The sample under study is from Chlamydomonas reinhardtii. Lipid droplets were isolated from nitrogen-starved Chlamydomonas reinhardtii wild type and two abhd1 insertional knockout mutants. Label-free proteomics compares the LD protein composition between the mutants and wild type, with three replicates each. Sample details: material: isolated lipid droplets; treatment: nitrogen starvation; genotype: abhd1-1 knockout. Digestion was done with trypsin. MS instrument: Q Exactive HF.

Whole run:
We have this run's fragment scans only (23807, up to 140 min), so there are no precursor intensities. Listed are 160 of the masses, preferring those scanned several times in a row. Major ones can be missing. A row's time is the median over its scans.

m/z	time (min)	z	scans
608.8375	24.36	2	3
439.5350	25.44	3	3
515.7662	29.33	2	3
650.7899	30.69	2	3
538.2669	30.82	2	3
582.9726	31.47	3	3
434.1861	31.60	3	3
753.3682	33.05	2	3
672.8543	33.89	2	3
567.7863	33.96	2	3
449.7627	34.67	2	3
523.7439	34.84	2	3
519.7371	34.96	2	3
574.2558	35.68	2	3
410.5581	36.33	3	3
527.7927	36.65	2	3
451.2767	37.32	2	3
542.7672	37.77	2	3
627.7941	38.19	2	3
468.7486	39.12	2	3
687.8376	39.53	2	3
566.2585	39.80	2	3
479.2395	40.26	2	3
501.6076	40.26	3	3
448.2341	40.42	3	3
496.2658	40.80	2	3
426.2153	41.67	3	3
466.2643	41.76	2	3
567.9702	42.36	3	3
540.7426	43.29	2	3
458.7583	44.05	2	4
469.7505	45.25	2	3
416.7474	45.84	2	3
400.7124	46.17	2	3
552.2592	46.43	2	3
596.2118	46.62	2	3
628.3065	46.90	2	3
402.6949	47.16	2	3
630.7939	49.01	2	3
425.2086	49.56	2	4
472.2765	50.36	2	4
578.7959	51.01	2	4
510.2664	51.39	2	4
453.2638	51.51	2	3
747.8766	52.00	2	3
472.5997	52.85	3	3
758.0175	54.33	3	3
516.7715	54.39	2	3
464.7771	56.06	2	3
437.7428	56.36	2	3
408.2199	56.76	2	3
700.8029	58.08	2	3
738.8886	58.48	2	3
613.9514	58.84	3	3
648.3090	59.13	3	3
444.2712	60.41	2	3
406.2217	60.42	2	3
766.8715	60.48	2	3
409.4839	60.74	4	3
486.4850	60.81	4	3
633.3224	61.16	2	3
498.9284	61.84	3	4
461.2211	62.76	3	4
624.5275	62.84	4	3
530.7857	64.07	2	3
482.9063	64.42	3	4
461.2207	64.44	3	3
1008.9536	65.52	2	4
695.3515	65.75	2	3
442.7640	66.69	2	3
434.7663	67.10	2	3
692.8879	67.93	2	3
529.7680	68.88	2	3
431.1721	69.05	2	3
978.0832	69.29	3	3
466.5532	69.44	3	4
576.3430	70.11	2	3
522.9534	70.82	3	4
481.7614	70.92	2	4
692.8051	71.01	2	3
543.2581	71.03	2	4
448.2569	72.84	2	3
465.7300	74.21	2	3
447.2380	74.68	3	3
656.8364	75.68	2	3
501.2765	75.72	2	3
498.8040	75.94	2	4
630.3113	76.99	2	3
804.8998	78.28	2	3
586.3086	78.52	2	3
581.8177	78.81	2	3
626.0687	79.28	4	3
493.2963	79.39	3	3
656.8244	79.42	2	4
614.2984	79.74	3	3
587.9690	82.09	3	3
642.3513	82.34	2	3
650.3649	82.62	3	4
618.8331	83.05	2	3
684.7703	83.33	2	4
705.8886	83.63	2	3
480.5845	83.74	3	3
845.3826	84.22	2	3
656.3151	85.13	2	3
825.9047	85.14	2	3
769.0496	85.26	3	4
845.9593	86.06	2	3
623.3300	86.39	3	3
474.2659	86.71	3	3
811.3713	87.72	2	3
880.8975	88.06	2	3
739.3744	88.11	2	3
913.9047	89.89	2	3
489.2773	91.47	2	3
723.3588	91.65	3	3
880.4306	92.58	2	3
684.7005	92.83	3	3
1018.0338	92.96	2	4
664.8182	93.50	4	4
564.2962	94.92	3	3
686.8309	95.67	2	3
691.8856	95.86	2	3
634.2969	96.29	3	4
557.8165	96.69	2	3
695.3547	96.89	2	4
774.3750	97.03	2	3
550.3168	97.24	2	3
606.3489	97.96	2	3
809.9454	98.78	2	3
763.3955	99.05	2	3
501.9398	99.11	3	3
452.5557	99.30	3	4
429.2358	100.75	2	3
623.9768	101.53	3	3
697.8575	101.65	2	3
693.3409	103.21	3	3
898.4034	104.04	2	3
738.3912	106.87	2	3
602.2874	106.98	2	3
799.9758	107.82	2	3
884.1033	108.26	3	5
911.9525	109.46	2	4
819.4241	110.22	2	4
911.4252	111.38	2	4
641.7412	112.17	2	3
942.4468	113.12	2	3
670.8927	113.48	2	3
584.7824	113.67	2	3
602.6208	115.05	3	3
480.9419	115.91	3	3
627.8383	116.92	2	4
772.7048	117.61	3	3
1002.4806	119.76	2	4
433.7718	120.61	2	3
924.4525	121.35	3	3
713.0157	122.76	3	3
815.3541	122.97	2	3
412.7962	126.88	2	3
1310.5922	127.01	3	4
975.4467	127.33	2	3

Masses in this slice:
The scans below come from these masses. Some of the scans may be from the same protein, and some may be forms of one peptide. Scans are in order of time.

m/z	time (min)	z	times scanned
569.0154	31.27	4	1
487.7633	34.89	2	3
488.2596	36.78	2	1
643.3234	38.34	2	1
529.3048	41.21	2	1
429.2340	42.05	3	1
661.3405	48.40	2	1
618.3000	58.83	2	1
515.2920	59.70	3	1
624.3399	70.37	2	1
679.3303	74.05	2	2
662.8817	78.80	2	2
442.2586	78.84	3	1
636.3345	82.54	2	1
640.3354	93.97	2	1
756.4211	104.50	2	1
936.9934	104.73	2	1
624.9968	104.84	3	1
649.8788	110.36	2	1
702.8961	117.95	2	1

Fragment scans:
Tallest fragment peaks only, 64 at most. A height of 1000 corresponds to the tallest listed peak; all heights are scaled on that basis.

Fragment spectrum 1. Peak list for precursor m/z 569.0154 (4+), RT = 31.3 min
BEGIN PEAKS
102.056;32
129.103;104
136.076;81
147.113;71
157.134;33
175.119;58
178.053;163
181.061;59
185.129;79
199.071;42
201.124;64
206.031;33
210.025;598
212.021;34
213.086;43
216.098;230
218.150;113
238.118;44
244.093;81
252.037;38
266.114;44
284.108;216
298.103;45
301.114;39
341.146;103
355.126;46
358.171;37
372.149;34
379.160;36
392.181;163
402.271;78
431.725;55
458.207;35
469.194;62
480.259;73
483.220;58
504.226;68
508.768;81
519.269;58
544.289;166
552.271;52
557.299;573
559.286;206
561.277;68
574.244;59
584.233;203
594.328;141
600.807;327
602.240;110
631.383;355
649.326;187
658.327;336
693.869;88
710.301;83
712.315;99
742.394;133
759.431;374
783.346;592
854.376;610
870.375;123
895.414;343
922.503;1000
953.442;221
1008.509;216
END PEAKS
Peak annotations:
147.113,y1 +K
218.150,y2 +A
402.271,y4 +AI
431.725,y8^2
480.259,y9^2 +P
508.768,y10^2 +G
557.299,y11^2 +P
600.807,y12^2 +S
658.327,y13^2 +D
602.240,b6
129.103,y1-H2O
201.124,y2-NH3
649.326,y13-H2O^2
213.086,b2-H2O
341.146,b4-H2O
584.233,b6-H2O
102.056,a1
574.244,a6
301.114,internal-GQD
358.171,internal-TAGQ
372.149,internal-AGQD
Candidate: ETAGQDLNEDSPGPHDHAAIAK (prob. 90%)
From: NAR1.3 (Q6IYG1)
Probably co-isolated: SQYQAASAAIK (2+), giving b2 216.098, b3 379.160, y7 631.383, y8 759.431, y9 922.503

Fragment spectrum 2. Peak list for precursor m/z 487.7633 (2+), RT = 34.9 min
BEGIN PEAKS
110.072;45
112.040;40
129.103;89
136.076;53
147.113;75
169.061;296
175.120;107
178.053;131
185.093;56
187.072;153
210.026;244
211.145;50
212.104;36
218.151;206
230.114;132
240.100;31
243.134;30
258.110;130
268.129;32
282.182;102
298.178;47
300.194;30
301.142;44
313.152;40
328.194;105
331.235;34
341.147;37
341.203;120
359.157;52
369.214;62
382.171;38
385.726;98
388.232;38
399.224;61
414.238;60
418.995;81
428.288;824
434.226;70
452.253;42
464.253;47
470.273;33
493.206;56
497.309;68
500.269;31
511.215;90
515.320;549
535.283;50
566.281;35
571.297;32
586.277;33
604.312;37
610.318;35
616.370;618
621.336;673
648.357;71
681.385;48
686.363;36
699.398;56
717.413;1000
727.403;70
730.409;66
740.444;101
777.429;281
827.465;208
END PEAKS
Peak annotations:
147.113,y1 +K
218.151,y2 +A
331.235,y3 +L
428.288,y4 +P
515.320,y5 +S
616.370,y6 +T
717.413,y7 +T
187.072,b2 +(+42.01)-SG
258.110,b3 +A
359.157,b4 +T
129.103,y1-H2O
497.309,y5-H2O
385.726,y8-H2O^2
827.465,y9-H2O
414.238,y9-H2O^2
169.061,b2-H2O
240.100,b3-H2O
341.147,b4-H2O
230.114,a3
185.093,internal-SP
211.145,internal-PL
282.182,internal-PLA
298.178,internal-SPL
369.214,internal-SPLA
399.224,internal-TSPL
Candidate: (+42.01)-SGATTSPLAK (prob. 99%)
From: Uncharacterized protein (CHLRE_01g047550v5, A8HN42)

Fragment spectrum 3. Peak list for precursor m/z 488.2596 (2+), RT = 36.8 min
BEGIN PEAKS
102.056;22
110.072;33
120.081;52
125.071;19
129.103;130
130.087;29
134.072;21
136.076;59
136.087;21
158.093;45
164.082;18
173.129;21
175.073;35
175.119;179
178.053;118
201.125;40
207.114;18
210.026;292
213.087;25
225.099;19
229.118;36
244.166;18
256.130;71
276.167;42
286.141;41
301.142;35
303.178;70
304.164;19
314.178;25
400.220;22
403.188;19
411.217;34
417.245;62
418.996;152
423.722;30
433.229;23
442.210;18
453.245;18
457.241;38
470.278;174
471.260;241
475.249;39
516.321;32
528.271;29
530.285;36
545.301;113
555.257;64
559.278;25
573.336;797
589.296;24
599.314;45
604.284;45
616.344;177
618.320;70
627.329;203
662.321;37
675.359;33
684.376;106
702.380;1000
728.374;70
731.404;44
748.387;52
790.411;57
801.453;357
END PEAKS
Peak annotations:
175.119,y1 +R
304.164,y2 +E
417.245,y3 +I
516.321,y4 +V
573.336,y5 +G
702.380,y6 +E
801.453,y7 +V
175.073,b2 +SS
403.188,b4 +VE
559.278,b6 +GV
158.093,y1-NH3
400.220,y3-NH3
684.376,y6-H2O
256.130,b3-H2O
201.125,internal-VE-CO
229.118,internal-VE
286.141,internal-VEG
102.056,Imm-E
Candidate: SSVEGVIER (prob. 99%)
From: Proline dehydrogenase (CHLRE_01g036850v5, A0A2K3E796)

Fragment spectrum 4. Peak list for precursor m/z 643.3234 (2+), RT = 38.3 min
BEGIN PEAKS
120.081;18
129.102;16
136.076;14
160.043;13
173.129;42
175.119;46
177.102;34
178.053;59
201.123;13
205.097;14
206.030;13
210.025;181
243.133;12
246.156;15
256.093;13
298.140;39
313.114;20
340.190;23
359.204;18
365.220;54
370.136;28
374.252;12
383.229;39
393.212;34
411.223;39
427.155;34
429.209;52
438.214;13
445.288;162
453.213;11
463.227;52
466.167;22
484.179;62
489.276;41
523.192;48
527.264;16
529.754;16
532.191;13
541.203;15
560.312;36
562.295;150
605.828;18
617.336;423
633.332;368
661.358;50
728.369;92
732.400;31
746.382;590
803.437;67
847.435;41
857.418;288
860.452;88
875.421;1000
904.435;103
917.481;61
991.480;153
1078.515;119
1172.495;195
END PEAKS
Peak annotations:
175.119,y1 +R
246.156,y2 +A
374.252,y3 +K
445.288,y4 +A
560.312,y5 +D
617.336,y6 +G
746.382,y7 +E
875.421,y8 +E
438.214,y8^2
298.140,b3 +(-17.03)-QVS
411.223,b4 +I
728.369,y7-H2O
857.418,y8-H2O
429.209,y8-H2O^2
529.754,y10-NH3^2
393.212,b4-H2O
383.229,a4
173.129,internal-SI-CO
201.123,internal-SI
243.133,internal-IE
Candidate: (-17.03)-QVSIEEGDAKAR (prob. 99%)
From: Uncharacterized protein (CHLRE_01g047550v5, A8HN42)

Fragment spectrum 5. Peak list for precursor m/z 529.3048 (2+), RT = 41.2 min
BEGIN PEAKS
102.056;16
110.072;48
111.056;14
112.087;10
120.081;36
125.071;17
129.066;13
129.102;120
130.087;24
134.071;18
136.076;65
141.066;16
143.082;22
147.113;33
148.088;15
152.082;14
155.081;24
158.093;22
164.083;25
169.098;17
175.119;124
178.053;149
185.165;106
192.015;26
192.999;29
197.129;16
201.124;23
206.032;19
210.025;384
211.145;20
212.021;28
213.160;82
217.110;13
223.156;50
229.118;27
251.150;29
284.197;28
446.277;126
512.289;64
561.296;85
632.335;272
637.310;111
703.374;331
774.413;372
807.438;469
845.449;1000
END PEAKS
Peak annotations:
175.119,y1 +R
446.277,y4 +VTA
561.296,y5 +D
632.335,y6 +A
703.374,y7 +A
774.413,y8 +A
845.449,y9 +A
213.160,b2 +VL
284.197,b3 +A
158.093,y1-NH3
185.165,a2
143.082,internal-AA
201.124,internal-VT
112.087,Imm-R-NH3
Candidate: VLAAAADVTAR (prob. 99%)
From: Phosphate acetyltransferase (CHLRE_17g699000v5, A0A2K3CNT9)

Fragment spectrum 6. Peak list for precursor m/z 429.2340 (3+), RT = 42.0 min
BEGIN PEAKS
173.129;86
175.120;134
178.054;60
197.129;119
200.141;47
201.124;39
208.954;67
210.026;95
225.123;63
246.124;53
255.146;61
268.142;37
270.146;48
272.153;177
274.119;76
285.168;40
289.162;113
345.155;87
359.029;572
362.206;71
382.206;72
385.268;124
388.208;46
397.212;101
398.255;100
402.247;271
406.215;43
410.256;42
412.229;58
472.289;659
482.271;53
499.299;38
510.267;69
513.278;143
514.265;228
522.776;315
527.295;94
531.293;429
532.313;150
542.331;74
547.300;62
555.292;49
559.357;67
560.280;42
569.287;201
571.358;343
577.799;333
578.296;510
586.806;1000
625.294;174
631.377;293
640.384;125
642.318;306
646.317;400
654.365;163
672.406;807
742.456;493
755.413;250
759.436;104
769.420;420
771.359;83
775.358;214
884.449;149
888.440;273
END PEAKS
Peak annotations:
175.120,y1 +R
531.293,y4 +RAE
888.440,y7 +DLE
522.776,y8^2 +R
586.806,y9^2 +Q
398.255,b3 +LQR
513.278,b4 +D
755.413,b6 +LE
514.265,y4-NH3
577.799,y9-H2O^2
578.296,y9-NH3^2
225.123,b2-NH3
547.300,b9-H2O^2
Candidate: LQRDLERAER (prob. 40%)
From: Proline dehydrogenase (CHLRE_01g036850v5, A0A2K3E796), if the peptide is right

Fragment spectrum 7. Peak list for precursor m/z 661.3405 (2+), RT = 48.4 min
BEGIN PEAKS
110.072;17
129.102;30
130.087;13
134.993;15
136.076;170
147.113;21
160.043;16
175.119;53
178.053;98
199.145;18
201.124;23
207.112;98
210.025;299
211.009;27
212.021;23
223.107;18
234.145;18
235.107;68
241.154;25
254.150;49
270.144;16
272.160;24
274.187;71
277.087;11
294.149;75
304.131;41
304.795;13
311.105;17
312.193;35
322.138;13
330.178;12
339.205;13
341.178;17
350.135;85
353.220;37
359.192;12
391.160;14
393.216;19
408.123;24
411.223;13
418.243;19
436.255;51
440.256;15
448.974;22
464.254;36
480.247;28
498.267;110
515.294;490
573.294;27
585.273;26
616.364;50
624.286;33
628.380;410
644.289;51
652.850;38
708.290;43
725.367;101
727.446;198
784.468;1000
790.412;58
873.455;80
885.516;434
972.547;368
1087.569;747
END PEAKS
Peak annotations:
175.119,y1 +R
418.243,y4 +ATA
515.294,y5 +P
628.380,y6 +L
727.446,y7 +V
784.468,y8 +G
885.516,y9 +T
972.547,y10 +S
1087.569,y11 +D
235.107,b2 +YA
350.135,b3 +D
330.178,y3-NH3
498.267,y5-NH3
207.112,a2
322.138,a3
270.144,internal-PAT
136.076,Imm-Y
Candidate: YADSTGVLPATAR (prob. 99%)
From: Uncharacterized protein (CHLRE_03g205550v5, A0A2K3DZ30)

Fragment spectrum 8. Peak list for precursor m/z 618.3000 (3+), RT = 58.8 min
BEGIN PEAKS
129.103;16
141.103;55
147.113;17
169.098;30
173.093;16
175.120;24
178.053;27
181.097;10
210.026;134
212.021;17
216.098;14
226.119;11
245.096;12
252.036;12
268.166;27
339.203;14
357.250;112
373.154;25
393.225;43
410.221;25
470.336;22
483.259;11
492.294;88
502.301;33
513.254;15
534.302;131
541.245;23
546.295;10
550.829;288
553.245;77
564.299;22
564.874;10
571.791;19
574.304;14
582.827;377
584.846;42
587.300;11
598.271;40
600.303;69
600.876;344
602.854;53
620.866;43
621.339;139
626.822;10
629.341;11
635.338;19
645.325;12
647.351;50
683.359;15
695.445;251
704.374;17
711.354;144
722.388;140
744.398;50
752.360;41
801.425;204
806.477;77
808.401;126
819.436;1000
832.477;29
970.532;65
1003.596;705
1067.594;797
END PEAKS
Peak annotations:
175.120,y1 +R
393.225,y3 +FA
492.294,y4 +V
621.339,y5 +E
722.388,y6 +T
819.436,y7 +P
410.221,y7^2
173.093,b2 +AT
704.374,y6-H2O
801.425,y7-H2O
268.166,b3-H2O
483.259,b5-H2O
645.325,internal-PTEVFA
Candidate: ATLSQQGNSM(+15.99)PTEVFAR (prob. 90%)
From: Oxidoreductase (CHLRE_12g559350v5, A0A2K3D5K8)

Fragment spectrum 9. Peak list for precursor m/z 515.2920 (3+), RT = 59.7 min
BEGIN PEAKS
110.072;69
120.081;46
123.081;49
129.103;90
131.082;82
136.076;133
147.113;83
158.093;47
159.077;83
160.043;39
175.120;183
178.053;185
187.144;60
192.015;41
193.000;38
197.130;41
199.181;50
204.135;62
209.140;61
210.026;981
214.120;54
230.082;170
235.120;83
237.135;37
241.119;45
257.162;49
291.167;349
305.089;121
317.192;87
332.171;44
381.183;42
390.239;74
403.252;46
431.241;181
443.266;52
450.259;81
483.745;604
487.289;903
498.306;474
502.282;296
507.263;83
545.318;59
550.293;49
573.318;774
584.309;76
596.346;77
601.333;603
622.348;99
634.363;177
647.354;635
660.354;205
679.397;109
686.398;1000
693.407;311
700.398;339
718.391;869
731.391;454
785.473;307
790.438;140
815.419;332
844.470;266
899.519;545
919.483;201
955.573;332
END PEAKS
Peak annotations:
147.113,y1 +K
204.135,y2 +G
291.167,y3 +S
390.239,y4 +V
487.289,y5 +P
601.333,y6 +N
700.398,y7 +V
955.573,y10 +AAI
596.346,y12^2 +HV
693.407,y14^2 +PP
159.077,b2 +AS
660.354,b7
731.391,b8 +A
844.470,b9 +I
129.103,y1-H2O
584.309,y6-NH3
131.082,a2
332.171,internal-PPH
431.241,internal-PPHV
502.282,internal-PPHVA
573.318,internal-PPHVAA
110.072,Imm-H
Candidate: ASPPHVAAIVNPVSGK (prob. 99%)
From: DAGKc domain-containing protein (CHLRE_12g530550v5, A0A2K3D4S3)

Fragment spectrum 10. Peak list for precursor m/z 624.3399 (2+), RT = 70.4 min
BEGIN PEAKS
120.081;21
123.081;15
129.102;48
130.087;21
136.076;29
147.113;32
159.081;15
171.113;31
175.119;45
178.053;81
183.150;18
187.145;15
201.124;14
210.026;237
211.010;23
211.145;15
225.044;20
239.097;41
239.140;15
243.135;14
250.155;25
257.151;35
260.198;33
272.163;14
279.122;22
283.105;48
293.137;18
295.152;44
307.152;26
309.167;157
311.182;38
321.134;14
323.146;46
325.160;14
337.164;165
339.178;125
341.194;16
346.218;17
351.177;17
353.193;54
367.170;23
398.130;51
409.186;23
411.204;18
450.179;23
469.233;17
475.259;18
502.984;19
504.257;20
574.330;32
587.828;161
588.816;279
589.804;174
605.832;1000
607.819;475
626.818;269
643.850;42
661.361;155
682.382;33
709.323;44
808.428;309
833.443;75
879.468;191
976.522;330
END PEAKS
Peak annotations:
175.119,y1 +R
574.330,y5
661.361,y6 +S
808.428,y7 +F
879.468,y8 +A
976.522,y9 +P
588.816,y11^2 +VT
171.113,b2 +AV
272.163,b3 +T
120.081,Imm-F
Candidate: AVTPAFSTANLR (prob. 99%)
From: Cytochrome P450 (CHLRE_07g356250v5, A0A2K3DLQ0)

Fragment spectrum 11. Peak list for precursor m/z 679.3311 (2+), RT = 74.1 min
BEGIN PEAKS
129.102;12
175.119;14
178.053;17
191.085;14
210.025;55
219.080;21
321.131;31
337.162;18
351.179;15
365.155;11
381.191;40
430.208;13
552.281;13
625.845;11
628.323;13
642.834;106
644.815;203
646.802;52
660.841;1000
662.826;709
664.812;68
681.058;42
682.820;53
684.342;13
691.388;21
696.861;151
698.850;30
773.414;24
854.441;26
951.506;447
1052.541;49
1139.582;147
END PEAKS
Peak annotations:
175.119,y1 +R
691.388,y5
854.441,y6 +Y
951.506,y7 +P
1052.541,y8 +T
1139.582,y9 +S
219.080,b2 +M(+15.99)A
191.085,a2
Candidate: M(+15.99)ASTPYQLQFR (prob. 99%)
From: Transmembrane 9 superfamily member (CHLRE_01g024350v5, A8HQ21)

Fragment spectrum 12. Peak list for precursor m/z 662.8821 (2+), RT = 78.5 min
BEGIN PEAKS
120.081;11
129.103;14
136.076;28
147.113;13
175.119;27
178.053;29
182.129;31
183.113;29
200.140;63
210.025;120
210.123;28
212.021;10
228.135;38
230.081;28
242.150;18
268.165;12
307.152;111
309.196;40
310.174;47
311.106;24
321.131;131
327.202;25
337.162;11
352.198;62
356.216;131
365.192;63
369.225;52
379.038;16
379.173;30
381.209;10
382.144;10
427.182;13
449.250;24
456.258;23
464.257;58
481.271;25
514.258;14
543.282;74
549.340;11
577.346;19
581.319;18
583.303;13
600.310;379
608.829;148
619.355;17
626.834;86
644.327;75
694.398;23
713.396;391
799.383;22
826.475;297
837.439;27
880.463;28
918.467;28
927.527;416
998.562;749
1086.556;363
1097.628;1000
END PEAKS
Peak annotations:
175.119,y1 +R
369.225,y3 +PP
456.258,y4 +S
543.282,y5 +S
600.310,y6 +G
713.396,y7 +L
826.475,y8 +L
927.527,y9 +T
998.562,y10 +A
1097.628,y11 +V
228.135,b2 +QV
327.202,b3 +V
352.198,y3-NH3
210.123,b2-H2O
309.196,b3-H2O
310.174,b3-NH3
381.209,b4-NH3
481.271,b5-H2O
200.140,a2
Candidate: QVVATLLGSSPPR (prob. 99%)
From: Oxidoreductase (CHLRE_12g559350v5, A0A2K3D5K8)

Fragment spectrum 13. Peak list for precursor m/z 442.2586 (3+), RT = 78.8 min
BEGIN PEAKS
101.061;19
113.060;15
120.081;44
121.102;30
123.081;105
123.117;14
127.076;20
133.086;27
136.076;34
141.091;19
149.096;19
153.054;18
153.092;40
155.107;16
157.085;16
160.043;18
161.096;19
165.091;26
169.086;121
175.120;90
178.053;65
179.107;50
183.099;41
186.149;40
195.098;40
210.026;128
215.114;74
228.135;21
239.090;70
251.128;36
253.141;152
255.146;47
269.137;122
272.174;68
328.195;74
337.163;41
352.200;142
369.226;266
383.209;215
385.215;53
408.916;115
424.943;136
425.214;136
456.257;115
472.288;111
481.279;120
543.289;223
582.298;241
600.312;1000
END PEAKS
Same neutral mass as scan 12, in a different charge state and at about the same time. Shared peaks include scan 12's b2, y1, y3, y4, y5 and y6.
Peak annotations:
175.120,y1 +R
272.174,y2 +P
369.226,y3 +P
456.257,y4 +S
543.289,y5 +S
600.312,y6 +G
228.135,b2 +QV
255.146,y2-NH3
352.200,y3-NH3
582.298,y6-H2O
481.279,b5-H2O
Candidate: QVVATLLGSSPPR (prob. 99%)
From: Oxidoreductase (CHLRE_12g559350v5, A0A2K3D5K8)

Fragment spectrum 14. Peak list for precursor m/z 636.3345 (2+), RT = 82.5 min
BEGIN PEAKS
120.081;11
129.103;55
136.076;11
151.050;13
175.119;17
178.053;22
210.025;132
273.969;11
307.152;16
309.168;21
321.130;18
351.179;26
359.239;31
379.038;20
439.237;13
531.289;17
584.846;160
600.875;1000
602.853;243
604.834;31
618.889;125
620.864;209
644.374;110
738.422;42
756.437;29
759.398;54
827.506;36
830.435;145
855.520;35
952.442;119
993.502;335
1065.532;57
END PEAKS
Peak annotations:
175.119,y1 +R
359.239,y3 +AL
531.289,y5 +GD
644.374,y6 +I
759.398,y7 +D
830.435,y8 +A
993.502,y9 +Y
439.237,b3 +FKY
120.081,Imm-F
136.076,Imm-Y
Candidate: FKYADIGDALR isolated at M+3 (prob. 90%)
From: Uncharacterized protein (CHLRE_05g233305v5, A0A2K3DRU1)

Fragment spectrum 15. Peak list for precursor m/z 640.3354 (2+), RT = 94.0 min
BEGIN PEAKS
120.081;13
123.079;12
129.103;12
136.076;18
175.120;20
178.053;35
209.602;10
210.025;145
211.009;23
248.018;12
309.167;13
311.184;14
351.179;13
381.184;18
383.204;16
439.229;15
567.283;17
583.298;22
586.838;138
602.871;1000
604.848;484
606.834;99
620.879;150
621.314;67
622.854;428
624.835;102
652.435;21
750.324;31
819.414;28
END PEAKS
Peak annotations: none
Candidate: unidentified

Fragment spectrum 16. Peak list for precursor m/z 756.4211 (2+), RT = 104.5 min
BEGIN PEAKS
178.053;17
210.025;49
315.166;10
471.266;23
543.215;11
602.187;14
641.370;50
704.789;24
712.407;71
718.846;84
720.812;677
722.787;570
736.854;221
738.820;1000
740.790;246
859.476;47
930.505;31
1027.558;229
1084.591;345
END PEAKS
Peak annotations:
471.266,y5
641.370,y7 +GL
712.407,y8 +A
859.476,y9 +F
930.505,y10 +A
1027.558,y11 +P
1084.591,y12 +G
315.166,b4
Candidate: ISGGLGPAFAGLGPAAR (prob. 99%)
From: PBP domain-containing protein (CHLRE_15g635067v5, A0A2K3CWD5)

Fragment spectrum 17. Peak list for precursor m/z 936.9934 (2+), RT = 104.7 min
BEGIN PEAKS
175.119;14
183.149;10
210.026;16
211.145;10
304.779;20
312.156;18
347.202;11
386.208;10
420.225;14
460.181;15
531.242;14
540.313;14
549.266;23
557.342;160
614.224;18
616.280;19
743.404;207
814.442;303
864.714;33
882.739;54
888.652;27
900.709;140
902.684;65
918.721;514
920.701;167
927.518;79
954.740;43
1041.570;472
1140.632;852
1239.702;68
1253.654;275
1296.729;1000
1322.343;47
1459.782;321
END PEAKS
Peak annotations:
175.119,y1 +R
347.202,y3 +AT
557.342,y5 +PI
743.404,y7 +GE
814.442,y8 +A
927.518,y9 +L
1041.570,y10 +N
1140.632,y11 +V
1239.702,y12 +V
1296.729,y13 +G
1459.782,y14 +Y
540.313,y5-NH3
616.280,b7-H2O
183.149,internal-PI-CO
211.145,internal-PI
Candidate: GVEGAYGVVNLAGEPIATR (prob. 99%)
From: Uncharacterized protein (CHLRE_05g233305v5, A0A2K3DRU1)

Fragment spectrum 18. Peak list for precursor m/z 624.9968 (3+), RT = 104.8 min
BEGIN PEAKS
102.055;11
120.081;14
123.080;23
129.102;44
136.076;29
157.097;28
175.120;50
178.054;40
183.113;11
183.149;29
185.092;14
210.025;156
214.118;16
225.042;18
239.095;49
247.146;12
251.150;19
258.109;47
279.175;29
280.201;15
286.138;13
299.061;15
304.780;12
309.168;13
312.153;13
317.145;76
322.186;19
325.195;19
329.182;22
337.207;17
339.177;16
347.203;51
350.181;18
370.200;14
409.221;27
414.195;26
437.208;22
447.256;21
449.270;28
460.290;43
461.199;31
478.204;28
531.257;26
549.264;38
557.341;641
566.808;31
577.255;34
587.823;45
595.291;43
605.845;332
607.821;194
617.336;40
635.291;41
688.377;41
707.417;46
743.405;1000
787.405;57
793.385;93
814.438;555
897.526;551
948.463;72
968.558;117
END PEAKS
Same neutral mass as scan 17, at another charge and at about the same time. Recurring here: that scan's y1, y3, y5, y7 and y8.
Peak annotations:
175.120,y1 +R
347.203,y3 +AT
460.290,y4 +I
557.341,y5 +P
279.175,y5^2
743.405,y7 +GE
814.438,y8 +A
157.097,b2 +GV
286.138,b3 +E
414.195,b5 +GA
577.255,b6 +Y
129.102,a2
549.264,a6
214.118,internal-VN
258.109,internal-EGA
102.055,Imm-E
136.076,Imm-Y
Candidate: GVEGAYGVVNLAGEPIATR (prob. 99%)
From: Uncharacterized protein (CHLRE_05g233305v5, A0A2K3DRU1)

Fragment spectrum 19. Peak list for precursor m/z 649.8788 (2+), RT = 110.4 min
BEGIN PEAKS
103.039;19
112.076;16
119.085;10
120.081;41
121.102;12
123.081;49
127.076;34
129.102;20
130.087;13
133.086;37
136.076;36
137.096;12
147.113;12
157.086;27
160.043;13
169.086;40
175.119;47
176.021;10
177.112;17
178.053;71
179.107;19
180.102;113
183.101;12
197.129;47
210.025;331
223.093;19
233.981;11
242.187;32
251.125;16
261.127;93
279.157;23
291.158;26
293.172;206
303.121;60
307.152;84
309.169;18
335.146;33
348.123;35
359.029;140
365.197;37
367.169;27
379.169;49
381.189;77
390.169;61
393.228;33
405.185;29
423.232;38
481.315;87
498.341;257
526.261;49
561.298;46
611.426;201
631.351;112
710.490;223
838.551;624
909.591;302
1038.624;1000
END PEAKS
Peak annotations:
175.119,y1 +R
498.341,y4 +PLL
611.426,y5 +L
710.490,y6 +V
838.551,y7 +Q
909.591,y8 +A
1038.624,y9 +E
261.127,b2 +LM(+15.99)
390.169,b3 +E
481.315,y4-NH3
197.129,b2-CH4SO
348.123,internal-M(+15.99)EA
Candidate: LM(+15.99)EAQVLPLLR (prob. 99%)
From: DAGKc domain-containing protein (CHLRE_12g530550v5, A0A2K3D4S3)

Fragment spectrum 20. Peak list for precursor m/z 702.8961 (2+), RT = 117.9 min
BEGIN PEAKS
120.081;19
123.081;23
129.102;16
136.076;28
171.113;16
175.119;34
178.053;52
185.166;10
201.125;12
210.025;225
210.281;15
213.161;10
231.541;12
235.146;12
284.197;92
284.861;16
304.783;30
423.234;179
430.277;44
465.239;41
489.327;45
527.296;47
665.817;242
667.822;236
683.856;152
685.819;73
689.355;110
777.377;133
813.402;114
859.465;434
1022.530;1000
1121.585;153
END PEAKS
Peak annotations:
175.119,y1 +R
430.277,y4 +LAA
689.355,y7 +SGD
859.465,y9 +GL
1022.530,y10 +Y
1121.585,y11 +V
171.113,b2 +GL
284.197,b3 +L
527.296,y5-H2O
185.166,internal-LV-CO
201.125,internal-LS
213.161,internal-LV
136.076,Imm-Y
Candidate: GLLVYGLSGDLAAR (prob. 99%)
From: PBP domain-containing protein (CHLRE_15g635067v5, A0A2K3CWD5)

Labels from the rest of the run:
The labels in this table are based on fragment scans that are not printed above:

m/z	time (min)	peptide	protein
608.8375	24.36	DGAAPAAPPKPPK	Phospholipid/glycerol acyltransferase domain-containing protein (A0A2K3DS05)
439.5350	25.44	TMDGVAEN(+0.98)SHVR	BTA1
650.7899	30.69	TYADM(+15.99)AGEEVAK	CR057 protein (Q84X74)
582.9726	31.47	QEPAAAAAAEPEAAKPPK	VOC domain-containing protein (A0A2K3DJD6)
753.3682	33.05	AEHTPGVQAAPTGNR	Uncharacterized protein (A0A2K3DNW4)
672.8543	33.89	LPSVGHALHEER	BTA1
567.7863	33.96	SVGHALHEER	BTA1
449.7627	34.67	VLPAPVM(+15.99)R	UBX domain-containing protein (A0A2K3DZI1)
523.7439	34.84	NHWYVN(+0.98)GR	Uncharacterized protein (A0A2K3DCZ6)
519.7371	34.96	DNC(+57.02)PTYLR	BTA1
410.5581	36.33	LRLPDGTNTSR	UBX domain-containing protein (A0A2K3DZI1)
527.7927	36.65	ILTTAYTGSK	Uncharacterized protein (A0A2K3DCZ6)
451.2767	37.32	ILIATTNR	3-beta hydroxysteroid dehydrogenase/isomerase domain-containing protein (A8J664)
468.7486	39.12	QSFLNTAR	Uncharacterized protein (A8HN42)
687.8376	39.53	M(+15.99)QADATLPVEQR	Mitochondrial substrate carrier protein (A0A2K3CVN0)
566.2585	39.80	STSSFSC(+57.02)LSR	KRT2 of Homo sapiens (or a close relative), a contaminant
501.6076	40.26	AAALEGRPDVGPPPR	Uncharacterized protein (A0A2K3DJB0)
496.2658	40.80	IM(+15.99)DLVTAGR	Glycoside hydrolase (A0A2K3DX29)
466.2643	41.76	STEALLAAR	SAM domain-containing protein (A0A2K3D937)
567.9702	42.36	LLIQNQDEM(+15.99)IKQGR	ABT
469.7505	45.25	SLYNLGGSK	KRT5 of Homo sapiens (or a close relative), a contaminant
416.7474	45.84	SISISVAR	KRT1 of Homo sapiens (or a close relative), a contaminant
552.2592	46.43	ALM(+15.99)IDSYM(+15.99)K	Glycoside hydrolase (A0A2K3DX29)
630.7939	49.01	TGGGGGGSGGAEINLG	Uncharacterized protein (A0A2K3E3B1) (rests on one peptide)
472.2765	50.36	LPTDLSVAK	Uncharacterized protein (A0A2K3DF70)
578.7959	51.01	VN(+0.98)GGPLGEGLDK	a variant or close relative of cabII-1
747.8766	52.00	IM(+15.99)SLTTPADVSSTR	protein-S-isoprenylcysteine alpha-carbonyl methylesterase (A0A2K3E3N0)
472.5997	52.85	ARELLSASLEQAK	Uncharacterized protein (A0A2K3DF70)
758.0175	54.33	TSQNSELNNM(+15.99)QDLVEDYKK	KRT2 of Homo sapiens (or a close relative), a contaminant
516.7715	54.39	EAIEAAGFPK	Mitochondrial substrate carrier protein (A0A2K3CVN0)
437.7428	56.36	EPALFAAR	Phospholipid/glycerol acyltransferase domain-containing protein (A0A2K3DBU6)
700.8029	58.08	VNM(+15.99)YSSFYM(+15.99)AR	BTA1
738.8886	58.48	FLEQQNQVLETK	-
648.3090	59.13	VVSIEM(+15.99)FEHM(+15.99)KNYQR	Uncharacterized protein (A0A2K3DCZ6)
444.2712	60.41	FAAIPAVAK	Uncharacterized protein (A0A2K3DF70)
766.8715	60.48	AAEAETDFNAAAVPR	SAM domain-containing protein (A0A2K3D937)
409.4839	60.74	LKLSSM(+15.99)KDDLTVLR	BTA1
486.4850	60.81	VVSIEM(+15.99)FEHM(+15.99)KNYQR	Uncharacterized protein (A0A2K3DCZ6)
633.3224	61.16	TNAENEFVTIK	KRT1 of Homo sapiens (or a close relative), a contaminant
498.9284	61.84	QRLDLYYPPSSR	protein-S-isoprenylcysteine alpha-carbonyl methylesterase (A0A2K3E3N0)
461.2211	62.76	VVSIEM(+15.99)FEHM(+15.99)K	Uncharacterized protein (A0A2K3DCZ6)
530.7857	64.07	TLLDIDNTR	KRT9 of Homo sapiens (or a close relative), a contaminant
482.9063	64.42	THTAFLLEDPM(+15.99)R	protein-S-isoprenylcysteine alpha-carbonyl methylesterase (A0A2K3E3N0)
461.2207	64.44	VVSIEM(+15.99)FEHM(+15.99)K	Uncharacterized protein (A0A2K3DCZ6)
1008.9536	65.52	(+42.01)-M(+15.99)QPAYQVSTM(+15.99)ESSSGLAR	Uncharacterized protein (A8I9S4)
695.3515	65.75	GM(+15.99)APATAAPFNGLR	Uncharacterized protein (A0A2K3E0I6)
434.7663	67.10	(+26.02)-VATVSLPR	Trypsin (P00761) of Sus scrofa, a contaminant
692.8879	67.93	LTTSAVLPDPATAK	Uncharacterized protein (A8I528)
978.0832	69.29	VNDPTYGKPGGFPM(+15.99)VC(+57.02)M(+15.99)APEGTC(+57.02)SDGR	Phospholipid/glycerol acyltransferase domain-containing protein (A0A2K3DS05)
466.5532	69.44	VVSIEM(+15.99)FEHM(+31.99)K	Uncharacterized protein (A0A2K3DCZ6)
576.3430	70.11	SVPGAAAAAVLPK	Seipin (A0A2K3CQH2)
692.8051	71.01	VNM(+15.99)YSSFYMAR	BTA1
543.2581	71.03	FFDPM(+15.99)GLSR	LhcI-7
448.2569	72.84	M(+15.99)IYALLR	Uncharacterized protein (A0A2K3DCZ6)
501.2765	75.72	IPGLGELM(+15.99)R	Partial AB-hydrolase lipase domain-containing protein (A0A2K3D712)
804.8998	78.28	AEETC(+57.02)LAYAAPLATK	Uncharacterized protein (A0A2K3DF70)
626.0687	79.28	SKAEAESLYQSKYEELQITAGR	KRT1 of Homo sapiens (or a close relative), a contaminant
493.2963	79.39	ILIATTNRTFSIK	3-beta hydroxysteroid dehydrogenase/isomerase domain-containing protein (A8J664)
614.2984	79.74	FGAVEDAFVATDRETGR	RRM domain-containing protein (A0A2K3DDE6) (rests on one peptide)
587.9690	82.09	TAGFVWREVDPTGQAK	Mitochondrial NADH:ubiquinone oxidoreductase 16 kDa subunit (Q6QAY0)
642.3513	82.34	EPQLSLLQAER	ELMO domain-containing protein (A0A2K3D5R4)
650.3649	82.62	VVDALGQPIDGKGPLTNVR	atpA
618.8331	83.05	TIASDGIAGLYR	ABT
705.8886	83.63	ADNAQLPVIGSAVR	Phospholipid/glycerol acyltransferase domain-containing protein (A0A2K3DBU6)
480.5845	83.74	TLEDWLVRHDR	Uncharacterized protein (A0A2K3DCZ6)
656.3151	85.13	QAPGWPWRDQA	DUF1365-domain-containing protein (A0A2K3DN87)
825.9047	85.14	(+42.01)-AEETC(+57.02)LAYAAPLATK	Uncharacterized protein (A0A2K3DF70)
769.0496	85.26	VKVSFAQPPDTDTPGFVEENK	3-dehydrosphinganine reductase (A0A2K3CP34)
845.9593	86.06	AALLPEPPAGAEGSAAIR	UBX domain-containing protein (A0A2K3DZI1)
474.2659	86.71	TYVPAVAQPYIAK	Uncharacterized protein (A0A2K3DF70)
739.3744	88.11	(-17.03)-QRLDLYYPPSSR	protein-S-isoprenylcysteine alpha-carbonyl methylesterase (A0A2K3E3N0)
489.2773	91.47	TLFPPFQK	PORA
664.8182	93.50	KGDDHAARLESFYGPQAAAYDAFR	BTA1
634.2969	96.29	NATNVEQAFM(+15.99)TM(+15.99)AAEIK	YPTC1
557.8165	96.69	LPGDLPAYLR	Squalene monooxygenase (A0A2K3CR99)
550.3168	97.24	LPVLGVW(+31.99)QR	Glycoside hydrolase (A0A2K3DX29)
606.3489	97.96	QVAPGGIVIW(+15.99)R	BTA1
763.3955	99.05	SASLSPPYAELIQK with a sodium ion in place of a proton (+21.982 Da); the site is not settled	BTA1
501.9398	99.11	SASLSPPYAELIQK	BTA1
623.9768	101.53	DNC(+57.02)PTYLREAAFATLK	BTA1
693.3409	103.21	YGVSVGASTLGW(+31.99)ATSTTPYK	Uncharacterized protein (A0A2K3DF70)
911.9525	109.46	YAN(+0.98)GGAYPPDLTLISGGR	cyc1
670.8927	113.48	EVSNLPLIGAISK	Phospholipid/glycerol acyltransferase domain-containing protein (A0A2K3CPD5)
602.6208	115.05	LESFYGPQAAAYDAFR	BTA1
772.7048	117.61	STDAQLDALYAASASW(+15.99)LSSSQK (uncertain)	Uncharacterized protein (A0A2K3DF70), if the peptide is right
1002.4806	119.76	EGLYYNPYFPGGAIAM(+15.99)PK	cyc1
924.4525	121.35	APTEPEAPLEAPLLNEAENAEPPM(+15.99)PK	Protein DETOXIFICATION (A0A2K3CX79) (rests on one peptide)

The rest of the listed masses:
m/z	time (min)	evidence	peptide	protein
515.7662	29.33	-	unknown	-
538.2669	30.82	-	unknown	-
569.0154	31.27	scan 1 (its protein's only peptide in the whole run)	ETAGQDLNEDSPGPHDHAAIAK	NAR1.3 (Q6IYG1) (rests on one peptide)
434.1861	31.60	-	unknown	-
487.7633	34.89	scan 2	(+42.01)-SGATTSPLAK	Uncharacterized protein (A8HN42)
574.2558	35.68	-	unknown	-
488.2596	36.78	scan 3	SSVEGVIER	Proline dehydrogenase (A0A2K3E796)
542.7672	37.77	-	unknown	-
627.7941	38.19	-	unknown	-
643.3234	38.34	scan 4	(-17.03)-QVSIEEGDAKAR	Uncharacterized protein (A8HN42)
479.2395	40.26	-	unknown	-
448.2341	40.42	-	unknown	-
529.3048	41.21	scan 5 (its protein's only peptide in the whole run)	VLAAAADVTAR	Phosphate acetyltransferase (A0A2K3CNT9) (rests on one peptide)
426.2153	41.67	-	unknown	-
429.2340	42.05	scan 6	LQRDLERAER (only a guess)	Proline dehydrogenase (A0A2K3E796), if the peptide is right
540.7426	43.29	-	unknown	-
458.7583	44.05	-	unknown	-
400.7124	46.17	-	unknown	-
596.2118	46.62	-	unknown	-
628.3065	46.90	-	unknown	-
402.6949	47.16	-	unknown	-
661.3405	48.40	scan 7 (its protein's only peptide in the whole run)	YADSTGVLPATAR	Uncharacterized protein (A0A2K3DZ30) (rests on one peptide)
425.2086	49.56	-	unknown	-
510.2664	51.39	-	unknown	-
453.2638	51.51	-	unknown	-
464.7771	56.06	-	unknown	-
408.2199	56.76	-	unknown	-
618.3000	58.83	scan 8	ATLSQQGNSM(+15.99)PTEVFAR	Oxidoreductase (A0A2K3D5K8)
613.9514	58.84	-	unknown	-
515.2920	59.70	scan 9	ASPPHVAAIVNPVSGK	DAGKc domain-containing protein (A0A2K3D4S3)
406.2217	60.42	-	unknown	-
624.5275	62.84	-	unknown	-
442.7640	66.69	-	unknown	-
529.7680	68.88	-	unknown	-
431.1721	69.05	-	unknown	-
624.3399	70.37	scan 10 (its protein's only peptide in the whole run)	AVTPAFSTANLR	Cytochrome P450 (A0A2K3DLQ0) (rests on one peptide)
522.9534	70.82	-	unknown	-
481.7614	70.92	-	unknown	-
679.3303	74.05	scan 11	M(+15.99)ASTPYQLQFR	Transmembrane 9 superfamily member (A8HQ21)
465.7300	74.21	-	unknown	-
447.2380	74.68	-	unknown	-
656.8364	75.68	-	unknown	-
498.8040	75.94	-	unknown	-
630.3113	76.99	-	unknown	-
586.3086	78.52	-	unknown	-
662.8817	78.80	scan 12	QVVATLLGSSPPR	Oxidoreductase (A0A2K3D5K8)
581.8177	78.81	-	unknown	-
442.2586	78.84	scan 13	QVVATLLGSSPPR	Oxidoreductase (A0A2K3D5K8)
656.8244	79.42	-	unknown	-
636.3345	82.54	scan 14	FKYADIGDALR isolated at M+3	Uncharacterized protein (A0A2K3DRU1)
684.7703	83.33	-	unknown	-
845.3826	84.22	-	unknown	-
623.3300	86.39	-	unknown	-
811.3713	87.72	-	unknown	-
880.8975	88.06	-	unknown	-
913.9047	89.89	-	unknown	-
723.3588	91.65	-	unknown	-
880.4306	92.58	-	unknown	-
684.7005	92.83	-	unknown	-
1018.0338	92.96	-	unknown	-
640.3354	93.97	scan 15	unknown	-
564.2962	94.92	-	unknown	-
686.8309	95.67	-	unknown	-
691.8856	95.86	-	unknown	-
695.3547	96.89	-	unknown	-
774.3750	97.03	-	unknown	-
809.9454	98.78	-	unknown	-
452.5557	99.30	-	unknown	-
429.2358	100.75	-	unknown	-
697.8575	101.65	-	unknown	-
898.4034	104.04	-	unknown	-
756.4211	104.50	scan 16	ISGGLGPAFAGLGPAAR	PBP domain-containing protein (A0A2K3CWD5)
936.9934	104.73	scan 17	GVEGAYGVVNLAGEPIATR	Uncharacterized protein (A0A2K3DRU1)
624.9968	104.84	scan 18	GVEGAYGVVNLAGEPIATR	Uncharacterized protein (A0A2K3DRU1)
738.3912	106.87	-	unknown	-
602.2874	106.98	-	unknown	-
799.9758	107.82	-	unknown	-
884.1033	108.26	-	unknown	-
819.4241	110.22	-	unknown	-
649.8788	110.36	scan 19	LM(+15.99)EAQVLPLLR	DAGKc domain-containing protein (A0A2K3D4S3)
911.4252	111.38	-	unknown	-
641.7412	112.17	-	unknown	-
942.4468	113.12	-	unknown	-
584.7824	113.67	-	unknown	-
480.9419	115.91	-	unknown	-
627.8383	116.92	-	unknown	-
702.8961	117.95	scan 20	GLLVYGLSGDLAAR	PBP domain-containing protein (A0A2K3CWD5)
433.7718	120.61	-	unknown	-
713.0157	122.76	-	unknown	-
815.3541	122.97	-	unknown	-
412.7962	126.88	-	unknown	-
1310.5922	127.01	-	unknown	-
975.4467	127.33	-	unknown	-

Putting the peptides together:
- Scans 2 and 4: 2 peptides of Uncharacterized protein (CHLRE_01g047550v5, A8HN42). These scans cover residues 2-11 and 133-144 of its 211 residues.
- Scans 8, 12 and 13: 2 peptides of Oxidoreductase (CHLRE_12g559350v5, A0A2K3D5K8). These scans cover residues 218-247 of its 308 residues.
- Scans 9 and 19: 2 peptides of DAGKc domain-containing protein (CHLRE_12g530550v5, A0A2K3D4S3). These scans cover residues 129-144 and 150-160 of its 592 residues.
- Scans 14, 17 and 18: 2 peptides of Uncharacterized protein (CHLRE_05g233305v5, A0A2K3DRU1). These scans cover residues 144-162 and 373-383 of its 390 residues.
- Scans 16 and 20: 2 peptides of PBP domain-containing protein (CHLRE_15g635067v5, A0A2K3CWD5). These scans cover residues 649-679 of its 857 residues.